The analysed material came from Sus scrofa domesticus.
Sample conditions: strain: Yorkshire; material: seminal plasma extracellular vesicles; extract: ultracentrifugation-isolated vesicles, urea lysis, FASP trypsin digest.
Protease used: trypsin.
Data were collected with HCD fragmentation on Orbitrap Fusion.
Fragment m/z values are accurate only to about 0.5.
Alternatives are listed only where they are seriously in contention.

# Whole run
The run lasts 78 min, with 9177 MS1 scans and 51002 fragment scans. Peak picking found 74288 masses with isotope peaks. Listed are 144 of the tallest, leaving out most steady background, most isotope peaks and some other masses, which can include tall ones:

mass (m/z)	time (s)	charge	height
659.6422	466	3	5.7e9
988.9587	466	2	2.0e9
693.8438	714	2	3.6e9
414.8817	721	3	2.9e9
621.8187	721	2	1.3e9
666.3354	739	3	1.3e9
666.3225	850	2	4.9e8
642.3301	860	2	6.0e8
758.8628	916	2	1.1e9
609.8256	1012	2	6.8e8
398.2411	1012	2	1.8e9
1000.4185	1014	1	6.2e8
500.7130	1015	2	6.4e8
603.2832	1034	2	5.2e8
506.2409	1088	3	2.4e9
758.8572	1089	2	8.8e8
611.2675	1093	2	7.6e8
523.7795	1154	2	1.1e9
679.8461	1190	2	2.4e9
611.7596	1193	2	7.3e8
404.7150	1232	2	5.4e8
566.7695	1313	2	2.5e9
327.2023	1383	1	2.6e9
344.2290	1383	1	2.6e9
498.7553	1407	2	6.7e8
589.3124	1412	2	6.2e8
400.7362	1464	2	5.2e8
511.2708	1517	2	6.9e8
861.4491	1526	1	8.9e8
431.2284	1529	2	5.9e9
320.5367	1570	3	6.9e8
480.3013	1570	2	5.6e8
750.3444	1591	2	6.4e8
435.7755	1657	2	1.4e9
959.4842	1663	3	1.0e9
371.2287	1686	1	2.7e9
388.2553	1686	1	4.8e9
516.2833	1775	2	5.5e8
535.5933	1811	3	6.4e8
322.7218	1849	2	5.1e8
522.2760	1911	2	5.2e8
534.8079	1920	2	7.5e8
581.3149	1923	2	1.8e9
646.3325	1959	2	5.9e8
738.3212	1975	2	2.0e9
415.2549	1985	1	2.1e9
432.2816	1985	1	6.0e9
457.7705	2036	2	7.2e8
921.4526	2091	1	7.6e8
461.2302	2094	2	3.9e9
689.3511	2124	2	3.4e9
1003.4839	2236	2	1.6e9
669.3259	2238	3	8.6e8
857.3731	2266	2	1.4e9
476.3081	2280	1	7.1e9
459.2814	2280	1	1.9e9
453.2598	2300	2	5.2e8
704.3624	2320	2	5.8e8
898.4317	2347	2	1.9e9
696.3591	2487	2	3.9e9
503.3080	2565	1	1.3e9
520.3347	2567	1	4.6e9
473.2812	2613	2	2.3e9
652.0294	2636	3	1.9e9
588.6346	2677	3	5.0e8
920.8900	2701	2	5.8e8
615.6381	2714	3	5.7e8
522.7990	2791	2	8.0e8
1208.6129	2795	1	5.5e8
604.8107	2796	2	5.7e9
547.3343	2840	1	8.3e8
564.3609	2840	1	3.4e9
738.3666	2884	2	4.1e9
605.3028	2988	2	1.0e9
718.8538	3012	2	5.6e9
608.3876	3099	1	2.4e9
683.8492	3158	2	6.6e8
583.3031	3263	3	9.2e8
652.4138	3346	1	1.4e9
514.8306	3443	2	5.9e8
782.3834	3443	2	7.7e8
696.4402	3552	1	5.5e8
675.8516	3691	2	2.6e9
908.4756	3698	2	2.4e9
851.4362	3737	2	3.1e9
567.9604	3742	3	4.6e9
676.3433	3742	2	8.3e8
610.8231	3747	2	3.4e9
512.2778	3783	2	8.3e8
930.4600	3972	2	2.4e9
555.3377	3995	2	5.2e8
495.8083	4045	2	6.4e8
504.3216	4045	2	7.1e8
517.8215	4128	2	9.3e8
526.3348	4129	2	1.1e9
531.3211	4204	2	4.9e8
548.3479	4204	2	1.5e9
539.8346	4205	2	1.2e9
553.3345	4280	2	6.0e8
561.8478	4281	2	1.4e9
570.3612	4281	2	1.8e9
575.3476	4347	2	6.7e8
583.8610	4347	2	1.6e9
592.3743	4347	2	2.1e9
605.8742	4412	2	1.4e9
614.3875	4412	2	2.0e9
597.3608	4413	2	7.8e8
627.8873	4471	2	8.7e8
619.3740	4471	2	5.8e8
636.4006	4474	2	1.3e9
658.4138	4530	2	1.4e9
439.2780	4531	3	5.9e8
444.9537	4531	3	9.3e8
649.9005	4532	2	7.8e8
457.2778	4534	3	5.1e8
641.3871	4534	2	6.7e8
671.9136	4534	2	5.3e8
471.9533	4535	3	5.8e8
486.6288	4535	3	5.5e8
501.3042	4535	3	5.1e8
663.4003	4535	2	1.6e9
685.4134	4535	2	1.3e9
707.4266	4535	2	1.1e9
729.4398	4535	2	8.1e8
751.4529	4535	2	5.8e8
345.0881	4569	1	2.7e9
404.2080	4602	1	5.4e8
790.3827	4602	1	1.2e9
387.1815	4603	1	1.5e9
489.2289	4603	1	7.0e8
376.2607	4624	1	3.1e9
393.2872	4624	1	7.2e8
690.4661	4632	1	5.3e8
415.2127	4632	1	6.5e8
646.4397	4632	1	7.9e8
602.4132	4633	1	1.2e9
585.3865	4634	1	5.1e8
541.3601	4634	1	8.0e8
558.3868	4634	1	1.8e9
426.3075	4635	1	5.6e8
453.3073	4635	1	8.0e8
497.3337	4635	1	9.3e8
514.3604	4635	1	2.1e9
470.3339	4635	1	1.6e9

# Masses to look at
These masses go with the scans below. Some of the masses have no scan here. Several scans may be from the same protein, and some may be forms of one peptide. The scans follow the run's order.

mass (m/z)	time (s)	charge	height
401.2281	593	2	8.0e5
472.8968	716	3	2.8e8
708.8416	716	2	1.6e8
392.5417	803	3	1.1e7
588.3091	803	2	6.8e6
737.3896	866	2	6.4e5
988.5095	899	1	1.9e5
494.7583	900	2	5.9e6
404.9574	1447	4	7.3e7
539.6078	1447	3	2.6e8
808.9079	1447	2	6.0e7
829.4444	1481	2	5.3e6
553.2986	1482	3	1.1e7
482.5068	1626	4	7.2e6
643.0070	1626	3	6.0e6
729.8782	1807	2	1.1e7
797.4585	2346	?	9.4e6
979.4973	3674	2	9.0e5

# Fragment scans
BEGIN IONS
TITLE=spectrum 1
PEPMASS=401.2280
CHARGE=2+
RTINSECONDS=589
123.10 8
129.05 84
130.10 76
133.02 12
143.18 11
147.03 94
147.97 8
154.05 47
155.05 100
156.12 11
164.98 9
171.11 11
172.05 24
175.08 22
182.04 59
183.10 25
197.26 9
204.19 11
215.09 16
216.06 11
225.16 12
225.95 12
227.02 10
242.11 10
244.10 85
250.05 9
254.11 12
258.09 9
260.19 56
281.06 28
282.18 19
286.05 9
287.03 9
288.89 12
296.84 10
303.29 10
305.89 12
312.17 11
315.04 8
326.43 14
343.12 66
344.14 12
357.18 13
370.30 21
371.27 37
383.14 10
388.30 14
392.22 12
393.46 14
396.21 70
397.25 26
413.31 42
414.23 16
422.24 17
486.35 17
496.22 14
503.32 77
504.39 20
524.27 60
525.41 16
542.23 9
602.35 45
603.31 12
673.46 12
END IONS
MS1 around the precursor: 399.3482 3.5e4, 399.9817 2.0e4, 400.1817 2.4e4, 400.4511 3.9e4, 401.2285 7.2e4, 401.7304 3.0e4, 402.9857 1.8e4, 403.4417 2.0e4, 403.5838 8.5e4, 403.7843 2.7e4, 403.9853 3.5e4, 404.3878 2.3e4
What it could be:
  QAVDQIK (high, 99%)
Protein: Ezrin (EZR, A0A4X1VVJ4)
Annotated peaks:
- y1, 147.03
- y1-H2O, 129.05
- y4, 503.32
- b4-H2O, 396.21
- b5-H2O, 524.27
- b2-H2O, 182.04
- y2, 260.19
- y5, 602.35
- b4-H2O 13C, 397.25
- a2, 172.05
- y3-H2O, 370.30
- y4 13C, 504.39
- b5-H2O 13C, 525.41
- y3, 388.30
- y5 13C, 603.31
- y6, 673.46
- p-H2O(2+), 392.22
- b5, 542.23

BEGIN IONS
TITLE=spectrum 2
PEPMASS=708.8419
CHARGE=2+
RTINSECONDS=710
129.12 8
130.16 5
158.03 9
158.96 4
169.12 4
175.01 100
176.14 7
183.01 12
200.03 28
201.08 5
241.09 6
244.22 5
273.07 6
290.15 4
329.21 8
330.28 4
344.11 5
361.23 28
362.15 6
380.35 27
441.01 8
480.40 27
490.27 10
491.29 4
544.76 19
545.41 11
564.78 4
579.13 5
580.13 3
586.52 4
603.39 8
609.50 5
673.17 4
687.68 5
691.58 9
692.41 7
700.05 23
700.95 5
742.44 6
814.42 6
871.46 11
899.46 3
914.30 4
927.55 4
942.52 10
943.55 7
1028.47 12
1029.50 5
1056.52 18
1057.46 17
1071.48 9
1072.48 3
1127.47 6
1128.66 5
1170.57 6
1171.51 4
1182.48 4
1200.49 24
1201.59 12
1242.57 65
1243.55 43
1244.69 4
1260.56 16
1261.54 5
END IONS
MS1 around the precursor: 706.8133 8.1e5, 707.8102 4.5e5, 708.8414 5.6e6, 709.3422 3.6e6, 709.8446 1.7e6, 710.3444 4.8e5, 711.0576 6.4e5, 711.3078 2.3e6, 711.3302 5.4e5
What it could be:
  AQEEAERLEADR (high, 99%)
Protein: Ezrin (EZR, A0A4X1VVJ4)
Annotated peaks:
- y1, 175.01
- b11, 1242.57
- b11 13C, 1243.55
- y3, 361.23
- b2, 200.03
- y6(2+), 380.35
- y8(2+), 480.40
- y10-NH3, 1200.49
- p-H2O(2+), 700.05
- y9(2+), 544.76
- b9, 1056.52
- y10-NH3 13C, 1201.59
- b2-NH3, 183.01
- y7-NH3, 871.46
- y4, 490.27
- y8-NH3, 942.52
- y9-NH3, 1071.48
- y1-NH3, 158.03
- b3, 329.21
- y5, 603.39
- y8-NH3 13C, 943.55
- y2-NH3, 273.07
- y6-NH3, 742.44
- b10, 1127.47
- b7, 814.42
- y3 13C, 362.15
- y3-NH3, 344.11
- b10 13C, 1128.66
- y10(2+), 609.50
- b8, 927.55
- y2, 290.15
- y4 13C, 491.29
- y9-NH3 13C, 1072.48
- a8, 899.46

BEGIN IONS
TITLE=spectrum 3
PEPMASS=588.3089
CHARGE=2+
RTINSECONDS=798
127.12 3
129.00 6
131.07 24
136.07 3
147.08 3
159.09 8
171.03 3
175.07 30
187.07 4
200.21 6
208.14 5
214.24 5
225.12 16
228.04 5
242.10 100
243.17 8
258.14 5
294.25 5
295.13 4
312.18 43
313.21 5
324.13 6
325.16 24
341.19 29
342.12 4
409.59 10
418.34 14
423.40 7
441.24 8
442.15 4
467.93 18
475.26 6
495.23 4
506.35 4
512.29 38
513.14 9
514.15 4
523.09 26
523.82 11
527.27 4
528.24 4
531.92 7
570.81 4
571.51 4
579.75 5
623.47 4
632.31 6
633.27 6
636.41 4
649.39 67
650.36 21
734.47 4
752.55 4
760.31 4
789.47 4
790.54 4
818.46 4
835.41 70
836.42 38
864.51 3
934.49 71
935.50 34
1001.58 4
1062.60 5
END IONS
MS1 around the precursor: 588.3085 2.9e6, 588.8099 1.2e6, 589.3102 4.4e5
What it could be:
  IQVWHAEHR (high, 99%)
Protein: Ezrin (EZR, A0A4X1VVJ4)
Annotated peaks:
- b2, 242.10
- y7, 934.49
- y6, 835.41
- y5, 649.39
- y2, 312.18
- y4, 512.29
- y6 13C, 836.42
- y7 13C, 935.50
- y1, 175.07
- b3, 341.19
- y5(2+), 325.16
- y5 13C, 650.36
- y7(2+), 467.93
- b2-NH3, 225.12
- y6(2+), 418.34
- y4 13C, 513.14
- y3, 441.24
- imm(W), 159.09
- y8(2+), 531.92
- b3-NH3, 324.13
- y5-NH3, 632.31
- y2-H2O, 294.25
- a2, 214.24
- y8, 1062.60
- a5, 636.41
- y6-NH3, 818.46
- b4, 527.27
- y4-NH3, 495.23
- b8, 1001.58
- b7, 864.51

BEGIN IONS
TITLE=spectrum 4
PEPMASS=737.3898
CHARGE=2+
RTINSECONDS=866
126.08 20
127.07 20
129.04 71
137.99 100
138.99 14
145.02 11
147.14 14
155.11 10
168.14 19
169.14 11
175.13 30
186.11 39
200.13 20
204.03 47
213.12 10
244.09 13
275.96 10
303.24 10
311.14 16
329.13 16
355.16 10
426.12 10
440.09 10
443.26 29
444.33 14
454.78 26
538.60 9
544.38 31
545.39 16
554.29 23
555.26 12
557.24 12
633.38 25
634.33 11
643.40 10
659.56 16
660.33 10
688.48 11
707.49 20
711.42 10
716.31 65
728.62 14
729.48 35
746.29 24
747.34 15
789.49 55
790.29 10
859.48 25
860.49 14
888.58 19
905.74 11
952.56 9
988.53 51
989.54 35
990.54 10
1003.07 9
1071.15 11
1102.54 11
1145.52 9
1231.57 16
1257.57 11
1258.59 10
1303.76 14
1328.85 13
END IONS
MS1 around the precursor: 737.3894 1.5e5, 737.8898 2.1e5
What it could be:
  KAERELSDQ(+0.98)IQR (low, 50%)
  KAER(+0.98)ELSDQIQR (very low, 25%)
  KAERELSDQIQ(+0.98)R (very low, 10%)
Protein: Ezrin (EZR, A0A4X1VVJ4)
Annotated peaks, taking the likeliest candidate:
- y8, 989.54
- y1, 175.13
- b2, 200.13
- b3, 329.13
- b3-H2O, 311.14
- y6, 747.34
- p-H2O(2+), 728.62
- y7, 860.49
- y10-NH3, 1257.57
- y8 13C, 990.54
- y2, 303.24
- y5, 660.33
- y10-NH3 13C, 1258.59
- y9, 1145.52

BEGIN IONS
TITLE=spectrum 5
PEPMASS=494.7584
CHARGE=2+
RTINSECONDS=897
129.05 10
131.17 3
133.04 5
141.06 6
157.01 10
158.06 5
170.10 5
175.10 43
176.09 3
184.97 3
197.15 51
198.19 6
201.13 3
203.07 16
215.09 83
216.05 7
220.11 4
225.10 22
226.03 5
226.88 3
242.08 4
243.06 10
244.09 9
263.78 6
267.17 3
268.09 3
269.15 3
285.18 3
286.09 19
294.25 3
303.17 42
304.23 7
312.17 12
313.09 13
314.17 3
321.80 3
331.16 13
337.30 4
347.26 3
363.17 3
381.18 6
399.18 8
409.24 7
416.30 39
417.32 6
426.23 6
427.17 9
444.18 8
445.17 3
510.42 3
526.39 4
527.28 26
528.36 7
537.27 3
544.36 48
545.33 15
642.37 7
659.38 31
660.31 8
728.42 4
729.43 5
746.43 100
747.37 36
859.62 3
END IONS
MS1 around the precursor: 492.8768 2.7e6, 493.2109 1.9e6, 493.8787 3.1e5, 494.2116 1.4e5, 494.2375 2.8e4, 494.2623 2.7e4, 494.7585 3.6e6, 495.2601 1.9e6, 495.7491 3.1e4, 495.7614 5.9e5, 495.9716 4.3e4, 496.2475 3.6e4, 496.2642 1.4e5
What it could be:
  ELSDQIQR (high, 99%)
Protein: Ezrin (EZR, A0A4X1VVJ4)
Annotated peaks:
- y6, 746.43
- a2, 215.09
- y4, 544.36
- y1, 175.10
- y2, 303.17
- y3, 416.30
- y6 13C, 747.37
- y5, 659.38
- y4-NH3, 527.28
- b2-H2O, 225.10
- y2-NH3, 286.09
- y4 13C, 545.33
- b3-H2O, 312.17
- b2, 243.06
- b4-H2O, 427.17
- y3-NH3, 399.18
- y5 13C, 660.31
- y4-NH3 13C, 528.36
- y5-NH3, 642.37
- y6-NH3, 729.43
- y6-H2O, 728.42
- y2-H2O, 285.18
- y7, 859.62

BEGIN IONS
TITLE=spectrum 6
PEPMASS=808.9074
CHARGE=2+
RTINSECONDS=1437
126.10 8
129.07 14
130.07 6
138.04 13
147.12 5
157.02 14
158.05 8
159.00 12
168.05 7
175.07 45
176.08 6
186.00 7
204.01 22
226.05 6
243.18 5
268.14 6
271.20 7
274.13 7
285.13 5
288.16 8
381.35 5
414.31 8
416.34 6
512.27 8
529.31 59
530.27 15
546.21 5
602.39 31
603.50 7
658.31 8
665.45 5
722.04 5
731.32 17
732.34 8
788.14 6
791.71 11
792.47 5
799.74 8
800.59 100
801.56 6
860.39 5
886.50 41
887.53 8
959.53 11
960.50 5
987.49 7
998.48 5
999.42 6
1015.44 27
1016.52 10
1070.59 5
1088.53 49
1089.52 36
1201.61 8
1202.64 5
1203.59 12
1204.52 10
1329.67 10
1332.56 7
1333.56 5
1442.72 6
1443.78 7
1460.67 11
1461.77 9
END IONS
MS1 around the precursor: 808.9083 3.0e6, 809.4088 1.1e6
What it could be:
  RKEDEVEEWQLR (high, 99%)
Protein: Ezrin (EZR, A0A4X1VVJ4)
Annotated peaks:
- b4, 529.31
- y8, 1088.53
- y1, 175.07
- b7, 886.50
- y8 13C, 1089.52
- y4, 602.39
- b8, 1015.44
- y5, 731.32
- b4 13C, 530.27
- a1, 129.07
- y9, 1203.59
- imm(W), 159.00
- y7, 959.53
- y11, 1460.67
- y9 13C, 1204.52
- b10, 1329.67
- b8 13C, 1016.52
- y11 13C, 1461.77
- b4-NH3, 512.27
- b3, 414.31
- b9, 1201.61
- b7 13C, 887.53
- y5 13C, 732.34
- b5, 658.31
- y2, 288.16
- y2-NH3, 271.20
- y4 13C, 603.50
- y11-NH3, 1443.78
- y10, 1332.56
- a8, 987.49
- y3, 416.34
- b2-NH3, 268.14
- b2, 285.13
- y6, 860.39
- b8-NH3, 998.48
- y10 13C, 1333.56
- y7 13C, 960.50
- y8-H2O, 1070.59
- b9 13C, 1202.64

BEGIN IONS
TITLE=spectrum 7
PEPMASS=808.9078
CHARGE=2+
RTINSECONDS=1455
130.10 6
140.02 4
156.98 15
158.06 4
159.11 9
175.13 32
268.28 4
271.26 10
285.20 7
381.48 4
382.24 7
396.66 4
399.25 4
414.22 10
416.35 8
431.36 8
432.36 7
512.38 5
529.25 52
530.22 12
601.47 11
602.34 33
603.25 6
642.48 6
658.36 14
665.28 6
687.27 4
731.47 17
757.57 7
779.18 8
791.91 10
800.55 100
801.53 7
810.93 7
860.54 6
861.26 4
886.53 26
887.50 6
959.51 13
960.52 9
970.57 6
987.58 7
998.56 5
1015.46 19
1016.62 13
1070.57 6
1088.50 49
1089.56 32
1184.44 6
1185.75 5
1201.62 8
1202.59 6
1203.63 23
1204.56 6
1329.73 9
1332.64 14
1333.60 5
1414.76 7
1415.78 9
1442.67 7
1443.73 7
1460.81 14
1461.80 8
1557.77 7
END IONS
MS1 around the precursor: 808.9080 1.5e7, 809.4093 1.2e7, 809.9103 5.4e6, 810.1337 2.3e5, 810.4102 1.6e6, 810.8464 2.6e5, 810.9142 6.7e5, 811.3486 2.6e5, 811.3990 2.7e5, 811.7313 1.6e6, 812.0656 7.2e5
The same precursor as scan 6 and at about the same time. Shared peaks include that scan's y4, y5, y6, y7, y8, y9, y10 and y11.
What it could be:
  RKEDEVEEWQLR (high, 99%)
Protein: Ezrin (EZR, A0A4X1VVJ4)
Annotated peaks:
- b4, 529.25
- y8, 1088.50
- y4, 602.34
- y1, 175.13
- y8 13C, 1089.56
- b7, 886.53
- y9, 1203.63
- b8, 1015.46
- y5, 731.47
- y11, 1460.81
- b5, 658.36
- y10, 1332.64
- y7, 959.51
- b8 13C, 1016.62
- b4 13C, 530.22
- b9(2+), 601.47
- b3, 414.22
- y2-NH3, 271.26
- b10, 1329.73
- y7 13C, 960.52
- imm(W), 159.11
- y3, 416.35
- b9, 1201.62
- y11 13C, 1461.80
- y11-NH3, 1443.73
- a11, 1414.76
- b2, 285.20
- b6, 757.57
- a8, 987.58
- b7 13C, 887.50
- y9 13C, 1204.56
- y4 13C, 603.25
- y6, 860.54
- y8-H2O, 1070.57
- b9 13C, 1202.59
- b9-NH3, 1184.44
- b4-NH3, 512.38
- y10 13C, 1333.60
- b8-NH3, 998.56
- b2-NH3, 268.28
- y3-NH3, 399.25

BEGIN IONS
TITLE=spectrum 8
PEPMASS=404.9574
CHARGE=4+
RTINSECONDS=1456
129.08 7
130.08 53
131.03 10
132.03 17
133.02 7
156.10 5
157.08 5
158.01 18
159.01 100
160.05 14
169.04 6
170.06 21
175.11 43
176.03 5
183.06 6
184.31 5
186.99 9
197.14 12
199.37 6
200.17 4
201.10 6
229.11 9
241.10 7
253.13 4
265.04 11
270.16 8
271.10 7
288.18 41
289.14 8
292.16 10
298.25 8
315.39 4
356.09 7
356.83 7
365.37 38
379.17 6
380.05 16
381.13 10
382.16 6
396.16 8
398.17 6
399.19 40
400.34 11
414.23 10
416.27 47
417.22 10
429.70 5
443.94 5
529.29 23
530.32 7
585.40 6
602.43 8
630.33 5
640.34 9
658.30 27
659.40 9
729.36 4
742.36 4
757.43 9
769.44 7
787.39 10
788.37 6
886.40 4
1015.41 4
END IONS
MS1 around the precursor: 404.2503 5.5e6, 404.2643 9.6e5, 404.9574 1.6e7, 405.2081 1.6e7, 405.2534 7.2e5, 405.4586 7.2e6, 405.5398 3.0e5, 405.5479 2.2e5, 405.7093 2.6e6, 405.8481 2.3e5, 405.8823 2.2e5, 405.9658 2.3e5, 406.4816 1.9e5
The same neutral mass as scan 6, in a different charge state and at about the same time. Shared peaks include scan 6's b3, b4, b5, b7, b8, y1, y2 and y3.
What it could be:
  RKEDEVEEWQLR (high, 99%)
Protein: Ezrin (EZR, A0A4X1VVJ4)
Annotated peaks:
- imm(W), 159.01
- y3, 416.27
- y1, 175.11
- y2, 288.18
- y3-NH3, 399.19
- b5, 658.30
- b4, 529.29
- y1-NH3, 158.01
- b4(2+), 265.04
- y3-NH3 13C, 400.34
- b3, 414.23
- y3 13C, 417.22
- b5-H2O, 640.34
- b5 13C, 659.40
- b6, 757.43
- y4 or y9(2+), 602.43
- y2-H2O, 270.16
- a1, 129.08
- b4 13C, 530.32
- b6(2+), 379.17
- y4-NH3, 585.40
- y1-H2O, 157.08
- a5, 630.33
- b8, 1015.41
- b7, 886.40

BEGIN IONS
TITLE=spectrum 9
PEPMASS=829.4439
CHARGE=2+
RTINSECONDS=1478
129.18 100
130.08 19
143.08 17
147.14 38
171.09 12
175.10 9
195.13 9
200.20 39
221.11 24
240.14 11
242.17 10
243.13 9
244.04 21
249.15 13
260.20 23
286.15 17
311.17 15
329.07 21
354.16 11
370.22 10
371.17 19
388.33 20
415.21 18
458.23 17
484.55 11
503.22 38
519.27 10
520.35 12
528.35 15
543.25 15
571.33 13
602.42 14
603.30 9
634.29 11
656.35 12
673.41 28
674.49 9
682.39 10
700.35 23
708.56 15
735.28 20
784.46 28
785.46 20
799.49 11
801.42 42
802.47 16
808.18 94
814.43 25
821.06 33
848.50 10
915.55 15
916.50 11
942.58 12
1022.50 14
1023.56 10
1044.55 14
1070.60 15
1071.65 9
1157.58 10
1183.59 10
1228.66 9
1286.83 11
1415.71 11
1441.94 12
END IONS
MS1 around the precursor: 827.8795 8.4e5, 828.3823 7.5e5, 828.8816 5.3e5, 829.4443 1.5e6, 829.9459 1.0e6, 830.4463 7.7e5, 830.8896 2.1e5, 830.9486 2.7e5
Relative to scan 1, the neutral mass is about 856.43 Da heavier. The peaks in common include scan 1's y1, y2, y3, y4, y5 and y6.
What it could be:
  AKEELER(+0.98)QAVDQIK (fairly high, 95%)
Protein: Ezrin (EZR, A0A4X1VVJ4)
Annotated peaks:
- y1-H2O, 129.18
- y7, 801.42
- b2, 200.20
- y1, 147.14
- y4, 503.22
- y7-NH3, 784.46
- y6, 673.41
- b6, 700.35
- y2, 260.20
- b3, 329.07
- y3, 388.33
- b4, 458.23
- y7 13C, 802.47
- a5, 543.25
- b3-H2O, 311.17
- y5, 602.42
- b5, 571.33
- y6-NH3 or y11-H2O(2+), 656.35
- b6-H2O, 682.39
- y3-H2O, 370.22
- y2-H2O, 242.17
- y6 13C, 674.49

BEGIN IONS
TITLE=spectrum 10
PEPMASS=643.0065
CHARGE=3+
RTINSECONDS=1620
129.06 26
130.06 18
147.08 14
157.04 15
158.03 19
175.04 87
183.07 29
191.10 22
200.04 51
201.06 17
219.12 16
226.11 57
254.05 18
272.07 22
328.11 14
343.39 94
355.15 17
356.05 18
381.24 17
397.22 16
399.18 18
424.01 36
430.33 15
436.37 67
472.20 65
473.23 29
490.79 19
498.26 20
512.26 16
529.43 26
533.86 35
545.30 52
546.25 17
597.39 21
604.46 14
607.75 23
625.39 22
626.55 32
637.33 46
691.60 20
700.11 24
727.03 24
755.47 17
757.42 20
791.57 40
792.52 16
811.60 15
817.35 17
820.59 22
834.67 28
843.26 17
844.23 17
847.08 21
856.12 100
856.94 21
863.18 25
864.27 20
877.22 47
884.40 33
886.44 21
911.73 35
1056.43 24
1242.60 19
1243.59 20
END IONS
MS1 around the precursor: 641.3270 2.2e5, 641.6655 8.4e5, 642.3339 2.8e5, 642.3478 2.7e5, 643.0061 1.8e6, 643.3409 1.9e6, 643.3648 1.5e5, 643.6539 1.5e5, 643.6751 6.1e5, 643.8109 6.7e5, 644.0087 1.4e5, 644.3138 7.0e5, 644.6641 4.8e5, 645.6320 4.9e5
Compared with scan 2, this peptide measures about 510.33 Da heavier. The peaks in common include that scan's b2, b9, b11 and y1.
What it could be:
  AQEEAERLEADRVAALR (high, 99%)
Protein: Ezrin (EZR, A0A4X1VVJ4)
Annotated peaks:
- y6(2+), 343.39
- y1, 175.04
- y8(2+), 436.37
- b2, 200.04
- b16(2+), 877.22
- p-H2O(3+), 637.33
- y11(3+), 424.01
- y14(3+), 533.86
- b2-NH3, 183.07
- y5, 529.43
- y12(2+) or b12(2+), 700.11
- b9, 1056.43
- b15(2+), 820.59
- b11, 1242.60
- y1-NH3, 158.03
- y13(3+), 490.79
- y5-NH3, 512.26
- y4, 430.33
- y1-H2O, 157.04

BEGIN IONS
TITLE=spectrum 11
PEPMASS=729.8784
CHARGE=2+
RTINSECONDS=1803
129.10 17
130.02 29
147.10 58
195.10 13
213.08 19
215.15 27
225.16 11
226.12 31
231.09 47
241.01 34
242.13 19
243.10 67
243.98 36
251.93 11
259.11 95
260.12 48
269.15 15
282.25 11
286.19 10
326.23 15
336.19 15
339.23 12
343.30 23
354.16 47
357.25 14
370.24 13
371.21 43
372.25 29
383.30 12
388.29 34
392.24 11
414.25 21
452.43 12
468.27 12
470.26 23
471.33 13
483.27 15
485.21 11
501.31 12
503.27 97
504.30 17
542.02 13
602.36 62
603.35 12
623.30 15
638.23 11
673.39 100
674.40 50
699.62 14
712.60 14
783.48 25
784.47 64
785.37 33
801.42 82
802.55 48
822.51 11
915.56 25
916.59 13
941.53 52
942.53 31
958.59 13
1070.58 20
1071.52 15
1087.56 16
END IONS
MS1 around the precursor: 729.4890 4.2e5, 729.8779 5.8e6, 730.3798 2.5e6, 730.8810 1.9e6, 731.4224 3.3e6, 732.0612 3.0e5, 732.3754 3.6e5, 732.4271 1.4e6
Against scan 9, this peptide measures about 199.13 Da lighter. The peaks in common include scan 9's y1, y3, y4, y5, y6 and y7. Shifted by that mass: that scan's b4 to 259.11 (b2 here), b6 to 501.31 (b4 here).
What it could be:
  EELER(+0.98)QAVDQIK (high, 99%)
Protein: Ezrin (EZR, A0A4X1VVJ4)
Annotated peaks:
- y6, 673.39
- y4, 503.27
- b2, 259.11
- y7, 801.42
- y5, 602.36
- y1, 147.10
- y6 13C, 674.40
- y7 13C, 802.55
- b3-H2O, 354.16
- a2, 231.09
- b2-H2O, 241.01
- y3, 388.29
- y7-H2O, 783.48
- y9-NH3, 1070.58
- y1-H2O, 129.10
- y4 13C, 504.30
- y9, 1087.56
- b4-H2O, 483.27
- y8, 958.59
- y3-H2O, 370.24
- y5 13C, 603.35
- b4, 501.31

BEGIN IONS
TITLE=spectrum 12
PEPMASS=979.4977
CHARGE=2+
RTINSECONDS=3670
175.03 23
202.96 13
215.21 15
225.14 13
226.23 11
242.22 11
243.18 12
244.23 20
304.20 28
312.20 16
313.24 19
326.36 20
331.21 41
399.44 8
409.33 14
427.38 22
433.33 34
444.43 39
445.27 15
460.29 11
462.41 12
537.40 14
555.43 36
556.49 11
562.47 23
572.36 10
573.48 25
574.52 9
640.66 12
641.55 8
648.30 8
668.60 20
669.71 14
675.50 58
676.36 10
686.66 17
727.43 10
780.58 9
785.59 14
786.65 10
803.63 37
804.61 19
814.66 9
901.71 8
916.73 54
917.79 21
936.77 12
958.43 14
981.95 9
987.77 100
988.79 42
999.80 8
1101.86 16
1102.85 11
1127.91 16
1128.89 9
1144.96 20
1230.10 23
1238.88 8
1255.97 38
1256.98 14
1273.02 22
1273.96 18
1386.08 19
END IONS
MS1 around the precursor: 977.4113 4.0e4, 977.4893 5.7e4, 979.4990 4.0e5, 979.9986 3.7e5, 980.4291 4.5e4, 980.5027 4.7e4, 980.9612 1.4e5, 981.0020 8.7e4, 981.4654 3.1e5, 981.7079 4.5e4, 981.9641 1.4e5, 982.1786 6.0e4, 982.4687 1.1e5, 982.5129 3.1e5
Relative to scan 5, this peptide measures about 969.48 Da heavier. The peaks in common include scan 5's b2. Moved by the same mass: scan 5's y1 to 1144.96 (y9 here), y2 to 1273.02 (y10 here), y3 to 1386.08 (y11 here).
What it could be:
  ELSDQIQR(+0.98)ALQLEEER (high, 98%)
Protein: Ezrin (EZR, A0A4X1VVJ4)
Annotated peaks:
- y8, 987.77
- y5, 675.50
- y7, 916.73
- y8 13C, 988.79
- y6, 803.63
- b5-H2O, 555.43
- y3, 433.33
- y2, 304.20
- b5, 573.48
- y4, 562.47
- b4-H2O, 427.38
- y10, 1273.02
- y7 13C, 917.79
- y9, 1144.96
- b6-H2O, 668.60
- y11, 1386.08
- y6 13C, 804.61
- y10 13C, 1273.96
- b6, 686.66
- a2, 215.21
- y6-H2O, 785.59
- b2, 243.18
- y5 13C, 676.36
- b5 13C, 574.52
- b7, 814.66

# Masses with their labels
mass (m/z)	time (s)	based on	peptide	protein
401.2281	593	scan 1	QAVDQIK	EZR
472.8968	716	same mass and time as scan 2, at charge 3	AQEEAERLEADR	EZR
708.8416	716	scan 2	AQEEAERLEADR	EZR
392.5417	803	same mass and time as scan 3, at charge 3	IQVWHAEHR	EZR
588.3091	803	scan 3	IQVWHAEHR	EZR
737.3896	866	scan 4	KAERELSDQ(+0.98)IQR (site uncertain)	EZR
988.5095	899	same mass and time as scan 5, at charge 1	ELSDQIQR	EZR
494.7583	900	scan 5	ELSDQIQR	EZR
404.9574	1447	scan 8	RKEDEVEEWQLR	EZR
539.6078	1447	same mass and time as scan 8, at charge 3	RKEDEVEEWQLR	EZR
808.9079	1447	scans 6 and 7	RKEDEVEEWQLR	EZR
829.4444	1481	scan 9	AKEELER(+0.98)QAVDQIK	EZR
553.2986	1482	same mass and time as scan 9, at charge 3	AKEELER(+0.98)QAVDQIK	EZR
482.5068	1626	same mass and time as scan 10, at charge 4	AQEEAERLEADRVAALR	EZR
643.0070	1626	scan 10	AQEEAERLEADRVAALR	EZR
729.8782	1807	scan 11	EELER(+0.98)QAVDQIK	EZR
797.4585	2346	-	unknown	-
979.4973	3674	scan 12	ELSDQIQR(+0.98)ALQLEEER	EZR

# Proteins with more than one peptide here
- Scans 1, 2, 3, 4, 5, 6, 7, 8, 9, 10, 11 and 12: 10 peptides of Ezrin (EZR, A0A4X1VVJ4). These scans cover residues 172-180, 360-379, 382-412 and 437-448 of its 585 residues.